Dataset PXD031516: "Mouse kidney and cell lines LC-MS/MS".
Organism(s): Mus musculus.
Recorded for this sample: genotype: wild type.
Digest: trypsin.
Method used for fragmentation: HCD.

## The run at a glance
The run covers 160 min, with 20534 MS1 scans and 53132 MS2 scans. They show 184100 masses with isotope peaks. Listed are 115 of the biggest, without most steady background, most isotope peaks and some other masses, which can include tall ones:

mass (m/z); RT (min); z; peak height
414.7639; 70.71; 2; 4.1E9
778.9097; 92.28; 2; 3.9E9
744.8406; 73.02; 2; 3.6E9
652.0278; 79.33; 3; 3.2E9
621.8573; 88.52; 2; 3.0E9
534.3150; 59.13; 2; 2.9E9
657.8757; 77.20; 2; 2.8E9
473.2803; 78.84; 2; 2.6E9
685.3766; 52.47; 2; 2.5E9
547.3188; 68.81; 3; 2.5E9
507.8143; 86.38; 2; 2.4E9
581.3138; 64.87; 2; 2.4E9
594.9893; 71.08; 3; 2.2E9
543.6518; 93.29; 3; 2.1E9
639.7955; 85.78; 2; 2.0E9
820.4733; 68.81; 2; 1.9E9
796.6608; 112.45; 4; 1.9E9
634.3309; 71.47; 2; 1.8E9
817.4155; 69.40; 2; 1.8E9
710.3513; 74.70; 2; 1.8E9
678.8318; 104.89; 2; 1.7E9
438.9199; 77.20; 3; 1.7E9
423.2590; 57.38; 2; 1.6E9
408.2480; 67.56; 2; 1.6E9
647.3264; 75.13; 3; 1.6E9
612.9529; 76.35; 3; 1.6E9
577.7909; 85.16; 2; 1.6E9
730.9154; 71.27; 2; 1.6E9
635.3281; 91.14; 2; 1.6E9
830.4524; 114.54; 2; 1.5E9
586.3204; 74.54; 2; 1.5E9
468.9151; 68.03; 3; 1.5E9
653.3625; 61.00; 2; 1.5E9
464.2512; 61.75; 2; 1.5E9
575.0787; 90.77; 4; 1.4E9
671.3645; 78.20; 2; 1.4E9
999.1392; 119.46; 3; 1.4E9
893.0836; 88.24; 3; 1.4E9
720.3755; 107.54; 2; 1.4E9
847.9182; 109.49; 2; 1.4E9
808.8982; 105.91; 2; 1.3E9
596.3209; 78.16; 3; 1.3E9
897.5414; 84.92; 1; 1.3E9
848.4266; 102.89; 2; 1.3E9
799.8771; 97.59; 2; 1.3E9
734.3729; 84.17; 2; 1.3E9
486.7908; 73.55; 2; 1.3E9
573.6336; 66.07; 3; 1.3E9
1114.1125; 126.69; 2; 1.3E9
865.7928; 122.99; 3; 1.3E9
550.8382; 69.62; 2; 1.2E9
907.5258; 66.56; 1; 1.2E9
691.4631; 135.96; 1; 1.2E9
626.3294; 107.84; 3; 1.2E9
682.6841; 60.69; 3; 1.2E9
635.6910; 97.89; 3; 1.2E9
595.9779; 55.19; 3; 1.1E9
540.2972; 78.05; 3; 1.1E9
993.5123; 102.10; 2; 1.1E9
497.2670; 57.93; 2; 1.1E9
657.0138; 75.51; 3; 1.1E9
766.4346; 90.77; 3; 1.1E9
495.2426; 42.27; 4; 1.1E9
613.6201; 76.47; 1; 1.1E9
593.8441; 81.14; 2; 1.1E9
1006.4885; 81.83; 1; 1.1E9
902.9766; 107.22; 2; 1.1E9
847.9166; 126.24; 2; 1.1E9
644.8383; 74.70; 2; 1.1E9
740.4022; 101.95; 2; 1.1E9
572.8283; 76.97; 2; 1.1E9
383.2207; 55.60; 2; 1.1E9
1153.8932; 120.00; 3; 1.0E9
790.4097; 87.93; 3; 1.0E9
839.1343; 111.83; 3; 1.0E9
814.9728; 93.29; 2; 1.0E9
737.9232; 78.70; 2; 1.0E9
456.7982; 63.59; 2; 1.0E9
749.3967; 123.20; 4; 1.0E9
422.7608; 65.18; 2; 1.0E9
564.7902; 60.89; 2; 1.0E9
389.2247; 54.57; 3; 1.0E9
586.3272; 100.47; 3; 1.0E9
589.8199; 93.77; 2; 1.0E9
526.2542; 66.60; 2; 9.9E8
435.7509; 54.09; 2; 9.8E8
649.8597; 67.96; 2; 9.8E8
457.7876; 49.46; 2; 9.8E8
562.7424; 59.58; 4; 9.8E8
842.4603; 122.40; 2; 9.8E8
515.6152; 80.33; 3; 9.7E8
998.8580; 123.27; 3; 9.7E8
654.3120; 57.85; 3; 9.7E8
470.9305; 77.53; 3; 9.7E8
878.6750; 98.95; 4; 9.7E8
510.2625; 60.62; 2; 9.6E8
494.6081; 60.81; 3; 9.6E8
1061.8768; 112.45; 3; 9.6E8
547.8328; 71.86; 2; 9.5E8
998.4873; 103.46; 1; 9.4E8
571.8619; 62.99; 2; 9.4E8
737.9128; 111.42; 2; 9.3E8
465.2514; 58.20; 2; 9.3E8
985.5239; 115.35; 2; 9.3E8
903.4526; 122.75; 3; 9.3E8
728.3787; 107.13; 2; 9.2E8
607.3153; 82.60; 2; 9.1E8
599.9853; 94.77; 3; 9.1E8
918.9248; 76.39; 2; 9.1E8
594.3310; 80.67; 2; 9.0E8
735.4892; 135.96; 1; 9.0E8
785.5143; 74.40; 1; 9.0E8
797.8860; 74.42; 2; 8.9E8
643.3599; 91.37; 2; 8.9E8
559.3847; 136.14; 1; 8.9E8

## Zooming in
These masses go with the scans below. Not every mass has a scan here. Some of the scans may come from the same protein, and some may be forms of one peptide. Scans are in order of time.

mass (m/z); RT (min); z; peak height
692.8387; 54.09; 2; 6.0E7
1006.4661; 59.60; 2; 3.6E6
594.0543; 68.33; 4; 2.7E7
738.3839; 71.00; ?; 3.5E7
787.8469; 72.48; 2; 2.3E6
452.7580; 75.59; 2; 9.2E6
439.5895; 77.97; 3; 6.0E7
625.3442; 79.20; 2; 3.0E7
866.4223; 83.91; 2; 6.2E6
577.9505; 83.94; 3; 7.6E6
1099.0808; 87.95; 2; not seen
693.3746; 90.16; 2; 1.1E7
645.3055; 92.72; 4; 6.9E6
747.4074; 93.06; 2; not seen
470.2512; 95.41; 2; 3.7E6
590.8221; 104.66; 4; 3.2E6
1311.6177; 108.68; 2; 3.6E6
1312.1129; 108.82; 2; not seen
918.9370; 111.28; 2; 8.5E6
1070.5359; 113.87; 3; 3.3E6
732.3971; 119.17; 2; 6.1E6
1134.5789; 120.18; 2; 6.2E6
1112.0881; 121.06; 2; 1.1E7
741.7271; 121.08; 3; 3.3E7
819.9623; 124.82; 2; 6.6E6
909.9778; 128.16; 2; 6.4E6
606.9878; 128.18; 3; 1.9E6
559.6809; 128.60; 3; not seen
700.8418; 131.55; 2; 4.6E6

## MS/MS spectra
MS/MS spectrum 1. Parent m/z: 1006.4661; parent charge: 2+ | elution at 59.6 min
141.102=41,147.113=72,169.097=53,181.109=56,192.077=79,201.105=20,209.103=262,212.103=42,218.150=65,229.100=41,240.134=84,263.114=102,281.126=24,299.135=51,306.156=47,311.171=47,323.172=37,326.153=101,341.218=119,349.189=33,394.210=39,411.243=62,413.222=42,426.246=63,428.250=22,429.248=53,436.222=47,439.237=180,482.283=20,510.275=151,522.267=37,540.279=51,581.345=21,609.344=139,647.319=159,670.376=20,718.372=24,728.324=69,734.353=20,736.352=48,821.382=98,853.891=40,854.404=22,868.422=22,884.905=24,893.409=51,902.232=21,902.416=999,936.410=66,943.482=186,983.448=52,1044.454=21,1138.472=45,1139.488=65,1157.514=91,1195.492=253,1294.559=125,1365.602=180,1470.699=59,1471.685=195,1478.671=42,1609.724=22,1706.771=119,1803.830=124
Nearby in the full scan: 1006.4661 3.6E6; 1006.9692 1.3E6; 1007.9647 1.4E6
Assignment: AHPPMIAVGSDDSSPNSMAK 0.99
From: Nucleoporin SEH1 (Seh1l, Q8R2U0)
Fragment annotation: y1 +K (147.113); y2 +A (218.150); y3 +M (349.189); y4 +S (436.222); y6 +PN (647.319); y7 +S (734.353); y8 +S (821.382); y9 +D (936.410); y11 +SD (1138.472); y12 +G (1195.492); y13 +V (1294.559); y15 +IA (1478.671); y16 +M (1609.724); y17 +P (1706.771); y17²⁺ (853.891); y18 +P (1803.830); y18²⁺ (902.416); b2 +AH (209.103); b3 +P (306.156); b7 (718.372); b14 (1365.602); y18-H2O²⁺ (893.409); b10-H2O (943.482); a2 (181.109); internal PM-CO (201.105); internal PN (212.103); internal PM (229.100); internal SPN-H2O (281.126); internal SPN (299.135); internal PPM (326.153); internal IAVG (341.218); internal PMIA (413.222); internal PPMI (439.237); internal PPMIA (510.275); internal PPMIAV (609.344)

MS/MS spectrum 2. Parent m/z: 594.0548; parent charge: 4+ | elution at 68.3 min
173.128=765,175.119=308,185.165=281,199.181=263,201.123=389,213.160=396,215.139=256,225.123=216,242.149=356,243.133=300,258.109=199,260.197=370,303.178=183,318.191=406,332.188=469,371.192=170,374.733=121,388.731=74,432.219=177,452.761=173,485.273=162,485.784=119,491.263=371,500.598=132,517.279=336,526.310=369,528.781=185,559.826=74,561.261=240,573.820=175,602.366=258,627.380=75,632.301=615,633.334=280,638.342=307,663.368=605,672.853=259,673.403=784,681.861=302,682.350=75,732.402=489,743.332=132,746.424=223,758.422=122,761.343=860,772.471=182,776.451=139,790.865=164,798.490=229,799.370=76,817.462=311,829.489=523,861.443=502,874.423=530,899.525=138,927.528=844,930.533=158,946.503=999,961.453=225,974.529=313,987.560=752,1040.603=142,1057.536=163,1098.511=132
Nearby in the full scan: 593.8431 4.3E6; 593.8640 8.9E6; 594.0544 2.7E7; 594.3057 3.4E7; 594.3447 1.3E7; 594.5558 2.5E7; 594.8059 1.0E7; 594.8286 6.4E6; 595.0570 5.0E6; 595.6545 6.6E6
Assignment: RLQQHIQELESHLEAEEGAR 0.99
From: Myosin-14 (Myh14, Q6URW6)
Fragment annotation: y1 +R (175.119); y3 +GA (303.178); y4 +E (432.219); y5 +E (561.261); y6 +A (632.301); y7 +E (761.343); y8 +L (874.423); y10 +SH (1098.511); y14²⁺ (799.370); b4 (526.310); b5 +H (663.368); b5²⁺ (332.188); b6 +I (776.451); b6²⁺ (388.731); b7²⁺ +Q (452.761); b8²⁺ +E (517.279); b9²⁺ +L (573.820); b10²⁺ +E (638.342); b11²⁺ +S (681.861); b12³⁺ +H (500.598); y7-H2O (743.332); y14-NH3²⁺ (790.865); b11-H2O²⁺ (672.853); internal EGA (258.109); internal IQE (371.192)

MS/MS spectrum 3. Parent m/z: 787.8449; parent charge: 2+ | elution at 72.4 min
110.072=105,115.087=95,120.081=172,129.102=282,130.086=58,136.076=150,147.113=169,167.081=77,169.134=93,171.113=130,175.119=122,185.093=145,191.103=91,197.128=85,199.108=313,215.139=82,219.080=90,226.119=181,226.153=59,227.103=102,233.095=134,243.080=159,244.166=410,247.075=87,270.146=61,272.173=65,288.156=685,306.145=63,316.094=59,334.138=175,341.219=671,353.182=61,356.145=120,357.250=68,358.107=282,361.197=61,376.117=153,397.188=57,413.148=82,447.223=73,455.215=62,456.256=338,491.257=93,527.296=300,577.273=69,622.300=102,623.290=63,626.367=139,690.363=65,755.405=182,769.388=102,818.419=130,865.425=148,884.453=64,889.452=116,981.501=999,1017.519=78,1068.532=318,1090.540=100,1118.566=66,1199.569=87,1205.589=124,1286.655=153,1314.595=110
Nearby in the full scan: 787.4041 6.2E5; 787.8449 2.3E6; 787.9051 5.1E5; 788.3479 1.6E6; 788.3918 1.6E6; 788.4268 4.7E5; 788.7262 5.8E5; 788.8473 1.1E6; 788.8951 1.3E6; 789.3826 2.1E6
Assignment: EMDMSPEEVAPSPR 0.99
From: E3 ubiquitin-protein ligase TRIM32 (Trim32, Q8CH72)
Fragment annotation: y1 +R (175.119); y2 +P (272.173); y4 +PS (456.256); y5 +A (527.296); y6 +V (626.367); y7 +E (755.405); y8 +E (884.453); y9 +P (981.501); y9²⁺ (491.257); y10 +S (1068.532); y11 +M (1199.569); y12 +D (1314.595); b3 +EMD (376.117); b2-H2O (243.080); b3-H2O (358.107); a2 (233.095); internal APSP (353.182); internal PEE (356.145); internal PEEV (455.215)

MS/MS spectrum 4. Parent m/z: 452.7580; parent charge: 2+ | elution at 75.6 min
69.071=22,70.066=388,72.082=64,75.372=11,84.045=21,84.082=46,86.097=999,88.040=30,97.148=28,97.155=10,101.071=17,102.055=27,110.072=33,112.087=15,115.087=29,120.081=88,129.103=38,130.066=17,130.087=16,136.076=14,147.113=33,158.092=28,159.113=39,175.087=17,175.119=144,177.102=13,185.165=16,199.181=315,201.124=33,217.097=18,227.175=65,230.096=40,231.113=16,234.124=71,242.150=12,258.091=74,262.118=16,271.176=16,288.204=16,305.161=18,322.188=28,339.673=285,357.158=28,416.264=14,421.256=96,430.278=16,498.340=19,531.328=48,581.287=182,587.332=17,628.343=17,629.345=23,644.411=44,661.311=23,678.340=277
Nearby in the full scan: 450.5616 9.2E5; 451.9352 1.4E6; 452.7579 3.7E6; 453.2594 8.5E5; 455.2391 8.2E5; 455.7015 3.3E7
Assignment: ILPC(cam)VFR 0.99
From: Importin-11 (Ipo11, Q8K2V6)
Fragment annotation: y1 +R (175.119); y2 +F (322.188); y3 +V (421.256); y4 +C(cam) (581.287); y5 +P (678.340); y5²⁺ (339.673); b2 +IL (227.175); y1-NH3 (158.092); y2-NH3 (305.161); y5-NH3 (661.311); a2 (199.181); internal PC(cam)-CO (230.096); internal PC(cam) (258.091); internal PC(cam)V (357.158); Imm-P (70.066); Imm-V (72.082); Imm-L/I (86.097); Imm-R-NH3 (112.087); Imm-F (120.081)

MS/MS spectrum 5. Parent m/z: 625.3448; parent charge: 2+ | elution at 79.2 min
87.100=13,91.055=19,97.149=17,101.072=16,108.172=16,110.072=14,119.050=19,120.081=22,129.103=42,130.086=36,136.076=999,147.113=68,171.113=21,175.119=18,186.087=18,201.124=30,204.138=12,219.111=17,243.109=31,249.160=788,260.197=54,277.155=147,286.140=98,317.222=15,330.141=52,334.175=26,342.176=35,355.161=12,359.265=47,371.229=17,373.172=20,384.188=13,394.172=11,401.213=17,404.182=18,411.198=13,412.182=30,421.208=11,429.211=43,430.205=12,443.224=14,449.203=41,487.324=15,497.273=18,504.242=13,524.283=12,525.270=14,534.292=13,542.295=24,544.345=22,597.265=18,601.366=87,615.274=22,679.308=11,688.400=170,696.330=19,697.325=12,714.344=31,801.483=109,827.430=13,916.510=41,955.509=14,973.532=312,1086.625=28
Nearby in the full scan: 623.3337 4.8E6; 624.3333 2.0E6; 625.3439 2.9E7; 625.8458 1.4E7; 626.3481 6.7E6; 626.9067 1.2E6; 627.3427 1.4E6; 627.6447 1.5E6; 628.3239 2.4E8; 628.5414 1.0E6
Assignment: YLGDLSGGQVLK 0.99
From: Heme oxygenase 1 (Hmox1, P14901)
Fragment annotation: y1 +K (147.113); y2 +L (260.197); y3 +V (359.265); y4 +Q (487.324); y5 +G (544.345); y6 +G (601.366); y7 +S (688.400); y8 +L (801.483); y9 +D (916.510); y10 +G (973.532); y11 +L (1086.625); b2 +YL (277.155); b3 +G (334.175); b4 +D (449.203); y1-H2O (129.103); y1-NH3 (130.086); a2 (249.160); a4 (421.208); internal LG (171.113); internal GQ (186.087); internal LS (201.124); internal GGQ (243.109); internal LGD (286.140); internal SGGQ (330.141); internal GGQV (342.176); internal GDLS (373.172); Imm-Q (101.072); Imm-Y (136.076)

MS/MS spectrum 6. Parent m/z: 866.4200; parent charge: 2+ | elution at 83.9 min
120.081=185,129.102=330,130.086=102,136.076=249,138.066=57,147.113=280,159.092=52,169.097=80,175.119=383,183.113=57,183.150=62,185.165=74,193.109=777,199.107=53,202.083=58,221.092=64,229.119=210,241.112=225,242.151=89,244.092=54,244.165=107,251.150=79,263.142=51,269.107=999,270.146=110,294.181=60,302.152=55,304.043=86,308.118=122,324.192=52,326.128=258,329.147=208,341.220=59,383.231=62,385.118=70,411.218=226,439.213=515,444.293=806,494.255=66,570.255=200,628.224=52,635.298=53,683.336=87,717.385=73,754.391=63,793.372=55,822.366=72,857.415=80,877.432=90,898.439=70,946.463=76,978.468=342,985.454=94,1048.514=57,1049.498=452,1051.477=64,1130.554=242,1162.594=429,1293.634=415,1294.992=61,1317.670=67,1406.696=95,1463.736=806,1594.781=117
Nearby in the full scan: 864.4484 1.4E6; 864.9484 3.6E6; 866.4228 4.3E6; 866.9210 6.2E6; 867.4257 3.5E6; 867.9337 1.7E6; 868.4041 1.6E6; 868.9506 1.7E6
Assignment: HMGLMLATC(cam)SADGIVR 0.99
From: Nucleoporin SEH1 (Seh1l, Q8R2U0)
Fragment annotation: y1 +R (175.119); y4 +GIV (444.293); y7 +SAD (717.385); y8 +C(cam) (877.432); y9 +T (978.468); y10 +A (1049.498); y11 +L (1162.594); y12 +M (1293.634); y13 +L (1406.696); y14 +G (1463.736); y15 +M (1594.781); b2 +HM (269.107); b3 +G (326.128); b4 +L (439.213); b5 +M (570.255); b6 +L (683.336); b3-H2O (308.118); a2 (241.112); a4 (411.218); parent-H2O²⁺ (857.415); internal ADG (244.092); internal MGL (302.152)

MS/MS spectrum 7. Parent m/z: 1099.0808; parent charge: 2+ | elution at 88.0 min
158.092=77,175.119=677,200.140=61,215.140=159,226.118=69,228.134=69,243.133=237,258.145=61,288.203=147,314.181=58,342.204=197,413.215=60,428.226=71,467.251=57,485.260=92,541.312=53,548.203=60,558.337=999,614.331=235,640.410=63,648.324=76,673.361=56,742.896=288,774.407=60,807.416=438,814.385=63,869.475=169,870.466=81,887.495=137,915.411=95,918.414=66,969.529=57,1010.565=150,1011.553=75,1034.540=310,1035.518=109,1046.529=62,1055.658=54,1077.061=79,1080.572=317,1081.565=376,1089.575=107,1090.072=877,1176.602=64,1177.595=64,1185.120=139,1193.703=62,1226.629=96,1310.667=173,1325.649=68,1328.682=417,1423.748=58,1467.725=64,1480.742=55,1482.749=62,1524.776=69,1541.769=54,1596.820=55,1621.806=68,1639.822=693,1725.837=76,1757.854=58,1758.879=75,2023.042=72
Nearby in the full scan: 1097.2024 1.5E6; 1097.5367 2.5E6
Assignment: EIVIEERPSQELTDLNGVR 0.99
From: Methylthioribose-1-phosphate isomerase (Mri1, Q9CQT1)
Fragment annotation: y1 +R (175.119); y5 (558.337); y6 +D (673.361); y7 +T (774.407); y8 +L (887.495); y12 (1328.682); y13²⁺ +R (742.896); y14²⁺ +E (807.416); b2 +EI (243.133); b3 +V (342.204); b7 (869.475); b11 (1310.667); b12 +L (1423.748); b13 +T (1524.776); b14 +D (1639.822); b18 (2023.042); y1-NH3 (158.092); y3-NH3 (314.181); y4-NH3 (428.226); y5-NH3 (541.312); y8-NH3 (870.466); y14-NH3 (1596.820); y15-NH3 (1725.837); b14-H2O (1621.806); a2 (215.140); parent-H2O²⁺ (1090.072); internal LN-CO (200.140); internal LN (228.134)

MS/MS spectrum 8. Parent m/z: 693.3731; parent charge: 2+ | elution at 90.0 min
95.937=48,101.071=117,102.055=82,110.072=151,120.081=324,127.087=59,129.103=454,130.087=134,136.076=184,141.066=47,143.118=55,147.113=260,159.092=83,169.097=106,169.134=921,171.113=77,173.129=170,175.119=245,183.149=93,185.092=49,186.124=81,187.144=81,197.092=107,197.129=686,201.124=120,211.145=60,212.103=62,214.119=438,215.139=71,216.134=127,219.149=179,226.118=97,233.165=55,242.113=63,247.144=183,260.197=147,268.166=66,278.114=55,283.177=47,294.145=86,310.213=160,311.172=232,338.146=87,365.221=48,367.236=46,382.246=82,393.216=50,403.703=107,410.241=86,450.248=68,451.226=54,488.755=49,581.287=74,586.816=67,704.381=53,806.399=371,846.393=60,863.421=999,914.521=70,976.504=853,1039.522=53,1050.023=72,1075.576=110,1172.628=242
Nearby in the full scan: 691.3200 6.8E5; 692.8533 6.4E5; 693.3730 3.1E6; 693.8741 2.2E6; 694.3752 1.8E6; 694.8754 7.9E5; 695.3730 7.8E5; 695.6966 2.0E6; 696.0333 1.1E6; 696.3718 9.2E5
Assignment: VNPVLGPQMFQR 0.99
From: Importin-11 (Ipo11, Q8K2V6)
Fragment annotation: y1 +R (175.119); y3 +FQ (450.248); y4 +M (581.287); y6 +PQ (806.399); y6²⁺ (403.703); y7 +G (863.421); y8 +L (976.504); y8²⁺ (488.755); y9 +V (1075.576); y10 +P (1172.628); y10²⁺ (586.816); b2 +VN (214.119); b3 +P (311.172); b4 +V (410.241); y7-NH3 (846.393); b2-NH3 (197.092); b3-NH3 (294.145); b4-NH3 (393.216); a2 (186.124); a3 (283.177); a4 (382.246); internal LG-CO (143.118); internal PV-CO (169.134); internal LG (171.113); internal PV (197.129); internal NP (212.103); internal PQ (226.118); internal LGP (268.166); internal PVL (310.213); internal PVLG (367.236); Imm-Q (101.071); Imm-F (120.081)

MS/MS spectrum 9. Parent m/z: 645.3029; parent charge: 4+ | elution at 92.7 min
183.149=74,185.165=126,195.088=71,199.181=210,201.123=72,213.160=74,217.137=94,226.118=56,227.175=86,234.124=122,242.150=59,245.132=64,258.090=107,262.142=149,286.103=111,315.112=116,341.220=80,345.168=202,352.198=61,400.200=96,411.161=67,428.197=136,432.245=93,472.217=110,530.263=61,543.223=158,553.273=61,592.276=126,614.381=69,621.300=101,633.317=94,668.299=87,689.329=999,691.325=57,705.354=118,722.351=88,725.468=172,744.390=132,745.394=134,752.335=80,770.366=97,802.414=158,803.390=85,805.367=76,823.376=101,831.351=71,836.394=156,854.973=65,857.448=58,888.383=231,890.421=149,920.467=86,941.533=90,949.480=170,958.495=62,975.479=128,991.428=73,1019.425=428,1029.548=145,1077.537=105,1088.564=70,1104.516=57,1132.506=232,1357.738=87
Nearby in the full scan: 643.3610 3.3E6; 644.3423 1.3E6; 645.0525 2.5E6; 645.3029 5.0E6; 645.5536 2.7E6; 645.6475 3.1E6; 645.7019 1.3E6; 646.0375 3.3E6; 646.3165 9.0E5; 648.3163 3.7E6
Assignment: TDGHPIMAAGSPC(cam)GHIGLWDLEDK selected as M+1 0.90
From: WD repeat domain 36 (Wdr36, Q3TAQ9)
Fragment annotation: y2 +DK (262.142); y6 (805.367); y8 +GL (975.479); y9 +I (1088.564); y13²⁺ (770.366); b4 (411.161); b6 +PI (621.300); b7 +M (752.335); b8 +A (823.376); y11-NH3²⁺ (633.317)

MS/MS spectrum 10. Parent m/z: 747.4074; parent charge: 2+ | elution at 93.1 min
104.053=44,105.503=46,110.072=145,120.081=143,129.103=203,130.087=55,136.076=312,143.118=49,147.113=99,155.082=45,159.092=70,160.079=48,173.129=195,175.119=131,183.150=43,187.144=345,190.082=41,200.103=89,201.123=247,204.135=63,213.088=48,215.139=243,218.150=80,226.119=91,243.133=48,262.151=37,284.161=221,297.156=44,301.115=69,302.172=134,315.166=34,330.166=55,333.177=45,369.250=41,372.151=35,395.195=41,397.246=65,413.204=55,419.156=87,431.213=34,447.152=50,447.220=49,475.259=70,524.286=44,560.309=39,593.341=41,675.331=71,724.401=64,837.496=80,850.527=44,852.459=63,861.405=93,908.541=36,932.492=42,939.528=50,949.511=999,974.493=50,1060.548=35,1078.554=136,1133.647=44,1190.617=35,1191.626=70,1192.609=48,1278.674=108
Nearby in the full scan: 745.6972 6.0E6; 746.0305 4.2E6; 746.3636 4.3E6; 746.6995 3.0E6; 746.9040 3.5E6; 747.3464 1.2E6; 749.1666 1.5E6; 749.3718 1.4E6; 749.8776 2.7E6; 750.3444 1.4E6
Assignment: unassigned

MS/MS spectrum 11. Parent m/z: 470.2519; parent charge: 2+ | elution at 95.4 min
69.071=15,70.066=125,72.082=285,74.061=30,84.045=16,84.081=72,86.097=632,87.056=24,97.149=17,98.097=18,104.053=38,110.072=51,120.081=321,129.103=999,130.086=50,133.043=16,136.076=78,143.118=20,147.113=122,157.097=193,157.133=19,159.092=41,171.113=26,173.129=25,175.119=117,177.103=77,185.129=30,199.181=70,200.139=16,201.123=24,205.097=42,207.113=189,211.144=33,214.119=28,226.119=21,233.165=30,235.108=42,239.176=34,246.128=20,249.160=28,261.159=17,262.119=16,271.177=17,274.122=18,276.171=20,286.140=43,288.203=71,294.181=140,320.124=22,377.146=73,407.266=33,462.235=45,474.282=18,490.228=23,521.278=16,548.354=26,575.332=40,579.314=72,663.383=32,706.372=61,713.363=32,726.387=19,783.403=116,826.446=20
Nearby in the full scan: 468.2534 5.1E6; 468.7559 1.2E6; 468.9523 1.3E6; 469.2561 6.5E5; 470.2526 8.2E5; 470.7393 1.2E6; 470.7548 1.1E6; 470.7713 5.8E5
Assignment: GVGFGDIFK 0.99
From: SH3 domain-containing kinase-binding protein 1 (Sh3kbp1, Q8R550)
Fragment annotation: y1 +K (147.113); y2 +F (294.181); y3 +I (407.266); y5 +GD (579.314); y6 +F (726.387); y7 +G (783.403); b2 +GV (157.097); b3 +G (214.119); y1-NH3 (130.086); y2-H2O (276.171); a2 (129.103); internal GF-CO (177.103); internal GF (205.097); internal IF-CO (233.165); internal IF (261.159); internal GFG (262.119); internal GDI (286.140); internal FGD (320.124); internal GFGD (377.146); Imm-V (72.082); Imm-K-NH3 (84.081); Imm-L/I (86.097); Imm-F (120.081)

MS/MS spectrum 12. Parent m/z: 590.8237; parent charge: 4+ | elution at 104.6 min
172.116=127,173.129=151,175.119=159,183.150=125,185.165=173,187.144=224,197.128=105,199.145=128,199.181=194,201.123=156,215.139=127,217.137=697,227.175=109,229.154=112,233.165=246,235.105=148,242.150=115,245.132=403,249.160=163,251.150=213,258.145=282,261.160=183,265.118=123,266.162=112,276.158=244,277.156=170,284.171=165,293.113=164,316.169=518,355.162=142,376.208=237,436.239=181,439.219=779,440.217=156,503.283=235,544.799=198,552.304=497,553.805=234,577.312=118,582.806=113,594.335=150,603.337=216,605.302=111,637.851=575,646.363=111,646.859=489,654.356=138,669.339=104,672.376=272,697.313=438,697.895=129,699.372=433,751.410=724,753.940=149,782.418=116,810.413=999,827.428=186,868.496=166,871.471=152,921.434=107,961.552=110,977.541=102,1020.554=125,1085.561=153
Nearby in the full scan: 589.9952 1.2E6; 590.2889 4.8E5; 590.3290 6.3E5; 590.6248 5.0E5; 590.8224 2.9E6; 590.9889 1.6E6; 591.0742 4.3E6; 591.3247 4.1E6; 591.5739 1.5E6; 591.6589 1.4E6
Assignment: MLALKDPVHTVSLQQFIYEK 0.99
From: Importin-11 (Ipo11, Q8K2V6)
Fragment annotation: y2 +EK (276.158); y3 +Y (439.219); y4 +I (552.304); y5 +F (699.372); y6 +Q (827.428); b2 +ML (245.132); b3 +A (316.169); b6 +LKD (672.376); b8 +PV (868.496); b9²⁺ +H (503.283); b10²⁺ +T (553.805); b11²⁺ +V (603.337); b12²⁺ +S (646.859); y2-H2O (258.145); b7-H2O (751.410); b7-H2O²⁺ (376.208); b10-H2O²⁺ (544.799); b11-H2O²⁺ (594.335); b12-H2O²⁺ (637.851); a2 (217.137); internal TV-CO (173.129); internal PV (197.128); internal TV (201.123); internal FI-CO (233.165); internal LQ (242.150); internal IY-CO (249.160); internal FI (261.160); internal YE-CO (265.118); internal IY (277.156); internal YE (293.113)

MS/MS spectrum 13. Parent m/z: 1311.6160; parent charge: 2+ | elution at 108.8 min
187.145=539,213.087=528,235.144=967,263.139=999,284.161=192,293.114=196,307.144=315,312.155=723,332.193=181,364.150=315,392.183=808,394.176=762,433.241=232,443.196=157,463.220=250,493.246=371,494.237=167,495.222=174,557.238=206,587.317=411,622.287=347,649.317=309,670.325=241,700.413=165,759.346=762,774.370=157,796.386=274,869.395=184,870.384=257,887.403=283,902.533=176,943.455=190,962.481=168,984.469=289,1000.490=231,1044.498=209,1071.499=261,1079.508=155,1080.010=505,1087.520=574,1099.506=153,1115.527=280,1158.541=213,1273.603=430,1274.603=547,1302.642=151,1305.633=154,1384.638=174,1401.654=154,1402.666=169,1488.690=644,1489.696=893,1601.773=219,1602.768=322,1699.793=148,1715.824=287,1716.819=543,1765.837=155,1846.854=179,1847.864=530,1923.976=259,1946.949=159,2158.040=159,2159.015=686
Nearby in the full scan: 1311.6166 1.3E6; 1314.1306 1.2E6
Assignment: VYEAPDVMNLSQWSLQHEVSC(cam)K selected as M+2 0.95
From: Nucleoporin SEH1 (Seh1l, Q8R2U0)
Fragment annotation: y2 +C(cam)K (307.144); y3 +S (394.176); y4 +V (493.246); y5 +E (622.287); y6 +H (759.346); y7 +Q (887.403); y8 +L (1000.490); y9 +S (1087.520); y10 +W (1273.603); y11 +Q (1401.654); y12 +S (1488.690); y13 +L (1601.773); y14 +N (1715.824); y15 +M (1846.854); y18²⁺ +PDV (1079.508); b2 +VY (263.139); b3 +E (392.183); b4 +A (463.220); b7 +PDV (774.370); y7-H2O (869.395); y7-NH3 (870.384); y11-NH3 (1384.638); a2 (235.144); internal PD (213.087); internal YE (293.114); internal PDV (312.155); internal YEA (364.150); internal PDVM (443.196); internal QHEV (494.237); internal PDVMN (557.238); internal PDVMNL (670.325); y18²⁺ isotope (1080.010); y10 isotope (1274.603); y11 isotope (1402.666); y12 isotope (1489.696); y13 isotope (1602.768); y14 isotope (1716.819); y15 isotope (1847.864)

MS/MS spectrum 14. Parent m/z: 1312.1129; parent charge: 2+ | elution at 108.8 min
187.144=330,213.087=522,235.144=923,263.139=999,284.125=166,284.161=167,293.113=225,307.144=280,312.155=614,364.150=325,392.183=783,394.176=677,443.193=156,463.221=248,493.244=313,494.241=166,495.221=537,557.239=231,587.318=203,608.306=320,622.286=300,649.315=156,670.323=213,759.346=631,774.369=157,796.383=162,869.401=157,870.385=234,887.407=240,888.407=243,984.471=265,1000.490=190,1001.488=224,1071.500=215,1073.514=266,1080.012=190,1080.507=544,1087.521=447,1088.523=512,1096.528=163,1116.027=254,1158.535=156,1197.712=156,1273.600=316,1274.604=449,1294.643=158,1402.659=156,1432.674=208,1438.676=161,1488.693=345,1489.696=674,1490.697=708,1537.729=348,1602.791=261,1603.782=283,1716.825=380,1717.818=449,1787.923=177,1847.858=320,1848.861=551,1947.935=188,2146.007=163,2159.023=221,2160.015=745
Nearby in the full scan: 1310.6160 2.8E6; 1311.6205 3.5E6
Assignment: VYEAPDVMNLSQ(deam)WSLQHEVSC(cam)K selected as M+2 0.65; else VYEAPDVMN(deam)LSQWSLQHEVSC(cam)K selected as M+2 0.25
From: Nucleoporin SEH1 (Seh1l, Q8R2U0)
Fragment annotation, assuming the first: y2 +C(cam)K (307.144); y3 +S (394.176); y4 +V (493.244); y5 +E (622.286); y6 +H (759.346); y7 +Q (887.407); y8 +L (1000.490); y9 +S (1087.521); y10 +W (1273.600); y11 +Q(deam) (1402.659); y12 +S (1489.696); y14 +NL (1716.825); y15 +M (1847.858); y18 +PDV (2159.023); y18²⁺ (1080.012); b2 +VY (263.139); b3 +E (392.183); b4 +A (463.221); b7 +PDV (774.369); y7-H2O (869.401); y7-NH3 (870.385); y18-NH3²⁺ (1071.500); a2 (235.144); internal PD (213.087); internal APD (284.125); internal YE (293.113); internal PDV (312.155); internal YEA (364.150); internal QHEV (494.241); internal PDVMN (557.239); internal PDVMNL (670.323); y7 isotope (888.407); y8 isotope (1001.488); y18²⁺ isotope (1080.507); y9 isotope (1088.523); y10 isotope (1274.604); y12 isotope (1490.697); y14 isotope (1717.818); y15 isotope (1848.861); y18 isotope (2160.015)

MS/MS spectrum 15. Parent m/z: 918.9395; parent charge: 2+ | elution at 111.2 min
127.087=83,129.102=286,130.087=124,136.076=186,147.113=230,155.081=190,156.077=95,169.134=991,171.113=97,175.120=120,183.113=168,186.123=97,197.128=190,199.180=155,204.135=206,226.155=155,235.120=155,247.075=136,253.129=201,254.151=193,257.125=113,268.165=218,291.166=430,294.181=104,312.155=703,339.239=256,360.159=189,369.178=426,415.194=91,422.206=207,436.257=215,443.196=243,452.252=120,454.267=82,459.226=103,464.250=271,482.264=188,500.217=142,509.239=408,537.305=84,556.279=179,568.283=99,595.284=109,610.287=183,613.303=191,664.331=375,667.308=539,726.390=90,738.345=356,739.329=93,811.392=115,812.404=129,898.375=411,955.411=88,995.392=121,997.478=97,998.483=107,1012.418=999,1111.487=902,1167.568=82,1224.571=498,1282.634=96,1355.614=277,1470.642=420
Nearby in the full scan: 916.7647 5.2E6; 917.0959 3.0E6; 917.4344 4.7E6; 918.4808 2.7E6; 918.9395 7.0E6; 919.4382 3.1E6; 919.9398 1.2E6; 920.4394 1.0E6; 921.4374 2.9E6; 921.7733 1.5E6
Assignment: LGPVDMLVNC(cam)AGTSMSGK 0.99
From: 3-ketodihydrosphingosine reductase (Kdsr, Q6GV12)
Fragment annotation: y1 +K (147.113); y2 +G (204.135); y3 +S (291.166); y4 +M (422.206); y5 +S (509.239); y6 +T (610.287); y7 +G (667.308); y8 +A (738.345); y9 +C(cam) (898.375); y10 +N (1012.418); y11 +V (1111.487); y12 +L (1224.571); y13 +M (1355.614); y14 +D (1470.642); b2 +LG (171.113); b3 +P (268.165); b5 +VD (482.264); b6 +M (613.303); b7 +L (726.390); y1-H2O (129.102); y1-NH3 (130.087); y2-H2O (186.123); y10-NH3 (995.392); b5-H2O (464.250); a5 (454.267); internal GP-CO (127.087); internal GP (155.081); internal PV-CO (169.134); internal PV (197.128); internal DM (247.075); internal GPV (254.151); internal PVD (312.155); internal DML (360.159); internal GPVD (369.178); internal PVDM (443.196); internal VDML (459.226); internal PVDML (556.279)

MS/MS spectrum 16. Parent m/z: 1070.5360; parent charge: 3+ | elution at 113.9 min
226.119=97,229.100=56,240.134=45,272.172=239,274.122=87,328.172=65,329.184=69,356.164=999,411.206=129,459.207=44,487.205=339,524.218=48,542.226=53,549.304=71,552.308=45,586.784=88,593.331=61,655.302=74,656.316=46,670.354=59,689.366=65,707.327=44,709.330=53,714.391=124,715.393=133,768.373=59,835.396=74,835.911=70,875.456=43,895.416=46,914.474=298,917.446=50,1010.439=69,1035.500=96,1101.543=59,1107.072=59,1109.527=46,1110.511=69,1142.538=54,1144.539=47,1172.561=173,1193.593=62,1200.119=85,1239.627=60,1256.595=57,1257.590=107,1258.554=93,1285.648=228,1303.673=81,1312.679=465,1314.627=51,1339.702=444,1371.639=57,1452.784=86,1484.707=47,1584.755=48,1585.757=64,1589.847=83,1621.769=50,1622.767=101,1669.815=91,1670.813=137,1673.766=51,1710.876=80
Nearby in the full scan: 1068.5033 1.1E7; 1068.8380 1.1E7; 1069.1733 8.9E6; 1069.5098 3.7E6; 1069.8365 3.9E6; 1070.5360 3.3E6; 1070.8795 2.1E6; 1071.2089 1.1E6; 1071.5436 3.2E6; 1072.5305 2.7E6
Assignment: C(pyrocam)IVMVPQWGTHQTVHLPSQLPQHEYLK 0.40; else other 0.60
From: Pre-mRNA-processing-splicing factor 8 (Prpf8, Q99PV0), if the peptide is right
Fragment annotation: y4 (552.308); y5 +H (689.366); y7 +PQ (914.474); y11 (1339.702); y11²⁺ (670.354); y12 +L (1452.784); y13 +H (1589.847); y19²⁺ (1107.072); y20²⁺ +W (1200.119); y22²⁺ +PQ (1312.679); b3 +C(pyrocam)IV (356.164); b4 +M (487.205); y22-H2O²⁺ (1303.673); a2 (229.100); a3 (328.172); a4 (459.207); internal PQ (226.119); internal QTV (329.184); internal PQWGTH (707.327); internal PQHEYL (768.373)

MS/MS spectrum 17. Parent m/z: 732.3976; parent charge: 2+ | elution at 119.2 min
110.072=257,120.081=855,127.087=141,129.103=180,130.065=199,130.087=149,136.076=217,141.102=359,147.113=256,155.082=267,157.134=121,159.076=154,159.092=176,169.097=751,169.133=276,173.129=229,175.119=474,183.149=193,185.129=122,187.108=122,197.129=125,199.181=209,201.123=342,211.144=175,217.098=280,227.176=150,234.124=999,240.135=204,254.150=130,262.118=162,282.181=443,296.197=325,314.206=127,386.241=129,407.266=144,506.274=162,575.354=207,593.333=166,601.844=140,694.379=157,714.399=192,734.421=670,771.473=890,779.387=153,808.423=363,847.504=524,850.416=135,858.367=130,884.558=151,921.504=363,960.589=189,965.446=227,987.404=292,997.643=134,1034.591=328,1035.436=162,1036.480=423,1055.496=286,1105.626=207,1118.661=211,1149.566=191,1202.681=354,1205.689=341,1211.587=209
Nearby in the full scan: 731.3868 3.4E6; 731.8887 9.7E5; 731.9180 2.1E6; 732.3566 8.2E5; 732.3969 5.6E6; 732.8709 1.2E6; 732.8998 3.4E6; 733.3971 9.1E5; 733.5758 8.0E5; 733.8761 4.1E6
Assignment: NFPALLNTGEFLK 0.99
From: Kelch-like protein 9 (Klhl9, Q6ZPT1)
Fragment annotation: y1 +K (147.113); y3 +FL (407.266); y5 +GE (593.333); y6 +T (694.379); y7 +N (808.423); y8 +L (921.504); y9 +L (1034.591); y10 +A (1105.626); y11 +P (1202.681); y11²⁺ (601.844); b2 +NF (262.118); y1-H2O (129.103); y1-NH3 (130.087); a2 (234.124); internal PAL (282.181); Imm-F (120.081)

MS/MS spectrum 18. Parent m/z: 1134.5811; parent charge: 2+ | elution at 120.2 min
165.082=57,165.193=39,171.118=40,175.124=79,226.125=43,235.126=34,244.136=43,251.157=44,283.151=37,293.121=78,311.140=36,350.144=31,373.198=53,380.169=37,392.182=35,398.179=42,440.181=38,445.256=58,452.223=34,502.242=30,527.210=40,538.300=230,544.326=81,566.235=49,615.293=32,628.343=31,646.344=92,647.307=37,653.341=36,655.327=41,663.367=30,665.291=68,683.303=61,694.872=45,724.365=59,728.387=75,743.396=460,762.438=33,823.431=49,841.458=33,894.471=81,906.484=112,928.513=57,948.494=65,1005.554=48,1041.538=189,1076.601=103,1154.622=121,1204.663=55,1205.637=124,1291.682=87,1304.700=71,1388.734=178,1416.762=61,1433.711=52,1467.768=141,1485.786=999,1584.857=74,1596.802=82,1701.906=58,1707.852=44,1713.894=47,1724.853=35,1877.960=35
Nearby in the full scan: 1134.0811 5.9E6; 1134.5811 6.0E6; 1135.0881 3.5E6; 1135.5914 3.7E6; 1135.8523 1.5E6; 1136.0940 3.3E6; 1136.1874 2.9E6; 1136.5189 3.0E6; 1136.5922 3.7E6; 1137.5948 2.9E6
Assignment: AVTTGLQ(deam)EYVEAVSFQHFIK 0.80; else other 0.20
From: Translin-associated protein X (Tsnax, Q9QZE7), if the peptide is right
Fragment annotation: y4 (544.326); y7 +SFQ (906.484); y8 +V (1005.554); y9 +A (1076.601); y10 +E (1205.637); y11 +V (1304.700); y12 +Y (1467.768); y16²⁺ (948.494); b15 (1596.802); b16 +Q (1724.853); y14-H2O (1707.852); y16-H2O (1877.960); b7-NH3 (655.327)
Likely interfering peptide: GVSFYEVPPHLFAVADTVYR [z=2] - y4 (538.300); b6 (683.303); y6 (724.365); y7 (823.431); y8 (894.471); y9 (1041.538); y10 (1154.622); y11 (1291.682); y12 (1388.734); y13 (1485.786); y14 (1584.857); y15 (1713.894)

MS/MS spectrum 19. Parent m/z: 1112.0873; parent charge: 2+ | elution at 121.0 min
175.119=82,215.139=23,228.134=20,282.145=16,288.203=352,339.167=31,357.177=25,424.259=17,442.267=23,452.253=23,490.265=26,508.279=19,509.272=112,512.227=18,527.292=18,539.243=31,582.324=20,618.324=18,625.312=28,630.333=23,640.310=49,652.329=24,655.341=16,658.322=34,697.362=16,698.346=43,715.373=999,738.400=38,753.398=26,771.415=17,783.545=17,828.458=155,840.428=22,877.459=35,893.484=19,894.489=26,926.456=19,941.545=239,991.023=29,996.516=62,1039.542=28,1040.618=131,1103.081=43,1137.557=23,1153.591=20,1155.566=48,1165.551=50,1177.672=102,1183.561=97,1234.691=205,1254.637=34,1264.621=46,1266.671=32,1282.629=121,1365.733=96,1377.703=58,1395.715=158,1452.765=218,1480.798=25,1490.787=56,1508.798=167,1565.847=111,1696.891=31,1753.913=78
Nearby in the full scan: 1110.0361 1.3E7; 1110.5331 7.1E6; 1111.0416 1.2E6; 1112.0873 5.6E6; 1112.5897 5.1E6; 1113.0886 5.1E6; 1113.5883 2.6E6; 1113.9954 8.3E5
Assignment: ELGGLGMLSMGHVLIPQSDLR 0.99
From: Pre-mRNA-processing-splicing factor 8 (Prpf8, Q99PV0)
Fragment annotation: y1 +R (175.119); y2 +L (288.203); y4 +SD (490.265); y5 +Q (618.324); y6 +P (715.373); y7 +I (828.458); y8 +L (941.545); y9 +V (1040.618); y10 +H (1177.672); y11 +G (1234.691); y12 +M (1365.733); y13 +S (1452.765); y14 +L (1565.847); y15 +M (1696.891); y16 +G (1753.913); y16²⁺ (877.459); y19²⁺ +GGL (991.023); b4 (357.177); b7 +LGM (658.322); b8 +L (771.415); b12 (1183.561); b13 +V (1282.629); b14 +L (1395.715); b15 +I (1508.798); y6-H2O (697.362); b3-H2O (282.145); b4-H2O (339.167); b5-H2O (452.253); b6-H2O (509.272); b7-H2O (640.310); b8-H2O (753.398); b9-H2O (840.428); b12-H2O (1165.551); b13-H2O (1264.621); b14-H2O (1377.703); b15-H2O (1490.787); a2 (215.139); a7 (630.333); a12 (1155.566); a13 (1254.637); a15 (1480.798); parent-H2O²⁺ (1103.081); internal LGG (228.134)

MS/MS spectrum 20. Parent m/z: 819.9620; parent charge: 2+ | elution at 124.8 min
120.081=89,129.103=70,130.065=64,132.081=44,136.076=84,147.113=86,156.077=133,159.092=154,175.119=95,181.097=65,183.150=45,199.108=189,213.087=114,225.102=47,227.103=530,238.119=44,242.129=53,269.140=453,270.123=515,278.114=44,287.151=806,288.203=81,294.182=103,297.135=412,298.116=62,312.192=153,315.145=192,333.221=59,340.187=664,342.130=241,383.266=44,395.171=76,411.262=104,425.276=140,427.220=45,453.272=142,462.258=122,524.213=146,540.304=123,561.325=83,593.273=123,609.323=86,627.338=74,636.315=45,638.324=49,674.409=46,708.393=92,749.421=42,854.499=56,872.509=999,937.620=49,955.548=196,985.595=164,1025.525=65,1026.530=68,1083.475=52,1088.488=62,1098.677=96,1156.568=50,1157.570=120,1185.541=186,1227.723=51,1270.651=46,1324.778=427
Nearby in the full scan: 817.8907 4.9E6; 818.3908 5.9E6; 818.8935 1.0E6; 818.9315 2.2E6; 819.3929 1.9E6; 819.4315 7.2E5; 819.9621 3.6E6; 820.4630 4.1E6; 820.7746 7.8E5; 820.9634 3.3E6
Assignment: QWPELIPTLVESVK 0.99
From: Importin-11 (Ipo11, Q8K2V6)
Fragment annotation: y1 +K (147.113); y4 +ESV (462.258); y5 +V (561.325); y6 +L (674.409); y8 +PT (872.509); y9 +I (985.595); y10 +L (1098.677); y11 +E (1227.723); y12 +P (1324.778); b2 +QW (315.145); y1-H2O (129.103); y8-H2O (854.499); b2-H2O (297.135); b2-NH3 (298.116); b3-NH3 (395.171); b4-NH3 (524.213); b5-H2O (636.315); a2 (287.151); internal PT-H2O (181.097); internal PT (199.108); internal PE (227.103); internal IPT-H2O (294.182); internal IPT (312.192); internal PEL (340.187); internal PTLV (411.262); internal LIPT (425.276); internal PELI (453.272); internal PTLVE (540.304); internal PTLVES (627.338); Imm-W (159.092)

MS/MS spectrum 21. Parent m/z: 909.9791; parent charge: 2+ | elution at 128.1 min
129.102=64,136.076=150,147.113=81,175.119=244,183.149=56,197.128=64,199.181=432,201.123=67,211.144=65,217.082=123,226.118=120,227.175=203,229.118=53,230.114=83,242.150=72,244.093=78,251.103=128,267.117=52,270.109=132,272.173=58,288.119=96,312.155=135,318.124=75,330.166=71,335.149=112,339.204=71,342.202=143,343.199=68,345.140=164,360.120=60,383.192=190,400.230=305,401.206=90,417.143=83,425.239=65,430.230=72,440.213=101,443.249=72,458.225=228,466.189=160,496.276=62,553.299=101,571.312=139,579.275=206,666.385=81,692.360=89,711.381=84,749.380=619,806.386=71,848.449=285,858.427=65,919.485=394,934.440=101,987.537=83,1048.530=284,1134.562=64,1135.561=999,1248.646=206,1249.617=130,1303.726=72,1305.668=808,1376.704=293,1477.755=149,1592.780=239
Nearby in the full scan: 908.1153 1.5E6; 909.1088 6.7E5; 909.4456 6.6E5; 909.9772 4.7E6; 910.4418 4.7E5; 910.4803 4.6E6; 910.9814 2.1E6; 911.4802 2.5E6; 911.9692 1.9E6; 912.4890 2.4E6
Assignment: IIDTAGLSEAVGLLMC(cam)R 0.99
From: E3 ubiquitin-protein ligase TRIM32 (Trim32, Q8CH72)
Fragment annotation: y1 +R (175.119); y2 +C(cam) (335.149); y3 +M (466.189); y4 +L (579.275); y5 +L (692.360); y6 +G (749.380); y7 +V (848.449); y8 +A (919.485); y9 +E (1048.530); y10 +S (1135.561); y11 +L (1248.646); y12 +G (1305.668); y13 +A (1376.704); y14 +T (1477.755); y15 +D (1592.780); b2 +II (227.175); b3 +D (342.202); b4 +T (443.249); b6 +AG (571.312); y2-NH3 (318.124); b4-H2O (425.239); b5-H2O (496.276); b6-H2O (553.299); b7-H2O (666.385); a2 (199.181); internal LS (201.123); internal DT (217.082); internal ID (229.118); internal TAG (230.114); internal AGL (242.150); internal DTA-H2O (270.109); internal DTA (288.119); internal IDT-H2O (312.155); internal IDT (330.166); internal TAGL (343.199); internal DTAG (345.140); internal IDTA (401.206)

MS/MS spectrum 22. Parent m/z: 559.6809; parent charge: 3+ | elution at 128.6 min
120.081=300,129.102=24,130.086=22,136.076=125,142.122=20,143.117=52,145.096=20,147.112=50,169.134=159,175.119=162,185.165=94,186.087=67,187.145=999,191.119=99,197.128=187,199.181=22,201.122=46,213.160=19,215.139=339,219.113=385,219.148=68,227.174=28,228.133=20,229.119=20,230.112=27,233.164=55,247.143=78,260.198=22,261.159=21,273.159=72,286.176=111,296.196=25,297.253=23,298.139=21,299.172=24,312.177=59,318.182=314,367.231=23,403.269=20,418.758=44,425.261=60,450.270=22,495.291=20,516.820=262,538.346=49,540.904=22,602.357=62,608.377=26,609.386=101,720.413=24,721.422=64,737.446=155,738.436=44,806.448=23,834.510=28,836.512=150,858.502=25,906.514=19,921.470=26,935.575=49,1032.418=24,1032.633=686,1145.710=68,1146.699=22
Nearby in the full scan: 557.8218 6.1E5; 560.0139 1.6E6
Assignment: TLAFVIPVVQALLHR 0.99
From: ATP-dependent RNA helicase DDX51 (Ddx51, Q6P9R1)
Fragment annotation: y1 +R (175.119); y2 +H (312.177); y3 +L (425.261); y4 +L (538.346); y5 +A (609.386); y6 +Q (737.446); y7 +V (836.512); y7²⁺ (418.758); y8 +V (935.575); y9 +P (1032.633); y9²⁺ (516.820); y10 +I (1145.710); b2 +TL (215.139); b3 +A (286.176); y4-NH3²⁺ (261.159); y6-NH3 (720.413); b2-H2O (197.128); a2 (187.145); internal VI-CO (185.165); internal AF-CO (191.119); internal LL-CO (199.181); internal VI (213.160); internal AF (219.113); internal FV-CO (219.148); internal LL (227.174); internal VQ (228.133); internal FV (247.143); internal PVV (296.196); internal AFV (318.182); internal PVVQA (495.291); internal PVVQAL (608.377); Imm-F (120.081)
Likely interfering peptide: ANIIFNTALGTIFGVK [z=3] - y1 (147.112); b2 (186.087); b3 (299.172); y4 (450.270); y7 (721.422); y8 (834.510)

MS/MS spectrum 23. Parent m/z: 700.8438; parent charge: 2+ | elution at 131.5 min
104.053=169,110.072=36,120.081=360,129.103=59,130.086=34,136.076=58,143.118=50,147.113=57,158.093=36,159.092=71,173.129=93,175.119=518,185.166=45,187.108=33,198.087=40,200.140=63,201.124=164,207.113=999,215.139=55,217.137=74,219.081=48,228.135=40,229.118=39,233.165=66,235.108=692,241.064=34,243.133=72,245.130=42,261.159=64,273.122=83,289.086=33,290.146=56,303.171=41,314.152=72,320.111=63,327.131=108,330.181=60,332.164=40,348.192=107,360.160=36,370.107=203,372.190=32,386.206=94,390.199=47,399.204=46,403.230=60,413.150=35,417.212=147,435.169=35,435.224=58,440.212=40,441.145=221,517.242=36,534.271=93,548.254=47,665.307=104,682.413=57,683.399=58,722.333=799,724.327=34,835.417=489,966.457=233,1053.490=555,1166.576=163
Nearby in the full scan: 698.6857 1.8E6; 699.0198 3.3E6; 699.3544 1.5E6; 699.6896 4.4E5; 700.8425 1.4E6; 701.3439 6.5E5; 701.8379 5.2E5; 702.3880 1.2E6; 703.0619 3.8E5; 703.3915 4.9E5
Assignment: SFLSMIGMMLDR 0.99
From: WD repeat domain 36 (Wdr36, Q3TAQ9)
Fragment annotation: y1 +R (175.119); y2 +D (290.146); y3 +L (403.230); y4 +M (534.271); y5 +M (665.307); y6 +G (722.333); y7 +I (835.417); y8 +M (966.457); y9 +S (1053.490); y10 +L (1166.576); b2 +SF (235.108); b3 +L (348.192); b4 +S (435.224); y1-NH3 (158.093); y2-NH3 (273.122); y3-NH3 (386.206); y4-NH3 (517.242); b3-H2O (330.181); b4-H2O (417.212); b5-H2O (548.254); a2 (207.113); internal LS-CO (173.129); internal LS (201.124); internal SM (219.081); internal LD (229.118); internal FL-CO (233.165); internal FL (261.159); internal LSM-H2O (314.152); internal GMM (320.111); internal LSM (332.164); internal MLD (360.160); Imm-M (104.053); Imm-F (120.081)

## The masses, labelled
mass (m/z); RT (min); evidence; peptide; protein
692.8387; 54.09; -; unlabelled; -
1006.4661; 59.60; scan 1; AHPPMIAVGSDDSSPNSMAK; Seh1l
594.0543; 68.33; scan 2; RLQQHIQELESHLEAEEGAR; Myh14
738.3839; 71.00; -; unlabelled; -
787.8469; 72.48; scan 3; EMDMSPEEVAPSPR; Trim32
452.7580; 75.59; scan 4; ILPC(cam)VFR; Ipo11
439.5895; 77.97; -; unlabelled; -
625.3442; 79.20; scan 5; YLGDLSGGQVLK; Hmox1
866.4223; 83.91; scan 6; HMGLMLATC(cam)SADGIVR; Seh1l
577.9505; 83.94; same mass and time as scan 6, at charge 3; HMGLMLATC(cam)SADGIVR; Seh1l
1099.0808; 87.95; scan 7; EIVIEERPSQELTDLNGVR; Mri1
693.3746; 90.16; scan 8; VNPVLGPQMFQR; Ipo11
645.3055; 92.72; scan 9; TDGHPIMAAGSPC(cam)GHIGLWDLEDK selected as M+1; Wdr36
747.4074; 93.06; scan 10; unlabelled; -
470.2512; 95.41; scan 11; GVGFGDIFK; Sh3kbp1
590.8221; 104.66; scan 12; MLALKDPVHTVSLQQFIYEK; Ipo11
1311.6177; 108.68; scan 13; VYEAPDVMNLSQWSLQHEVSC(cam)K selected as M+2; Seh1l
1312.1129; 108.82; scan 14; VYEAPDVMNLSQ(deam)WSLQHEVSC(cam)K selected as M+2 (uncertain); Seh1l
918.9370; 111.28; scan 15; LGPVDMLVNC(cam)AGTSMSGK; Kdsr
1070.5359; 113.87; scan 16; C(pyrocam)IVMVPQWGTHQTVHLPSQLPQHEYLK (only a guess); Prpf8, if the peptide is right
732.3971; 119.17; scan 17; NFPALLNTGEFLK; Klhl9
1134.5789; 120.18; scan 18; AVTTGLQ(deam)EYVEAVSFQHFIK (uncertain); Tsnax, if the peptide is right
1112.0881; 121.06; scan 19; ELGGLGMLSMGHVLIPQSDLR; Prpf8
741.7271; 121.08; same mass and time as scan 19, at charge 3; ELGGLGMLSMGHVLIPQSDLR; Prpf8
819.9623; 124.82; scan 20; QWPELIPTLVESVK; Ipo11
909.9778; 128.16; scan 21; IIDTAGLSEAVGLLMC(cam)R; Trim32
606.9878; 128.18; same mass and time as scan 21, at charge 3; IIDTAGLSEAVGLLMC(cam)R; Trim32
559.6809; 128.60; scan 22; TLAFVIPVVQALLHR; Ddx51
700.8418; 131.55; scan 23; SFLSMIGMMLDR; Wdr36

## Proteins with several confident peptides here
- Scans 1, 6, 13 and 14: 3 peptides of Nucleoporin SEH1 (Seh1l, Q8R2U0). These scans cover residues 125-162 and 177-196 of its 360 residues.
- Scans 3 and 21: 2 peptides of E3 ubiquitin-protein ligase TRIM32 (Trim32, Q8CH72). These scans cover residues 86-102 and 326-339 of its 655 residues.
- Scans 4, 8, 12 and 20: 4 peptides of Importin-11 (Ipo11, Q8K2V6). These scans cover residues 124-137, 758-776 and 921-940 of its 975 residues.
- Scans 9 and 23: 2 peptides of WD repeat domain 36 (Wdr36, Q3TAQ9). These scans cover residues 246-269 and 823-834 of its 899 residues.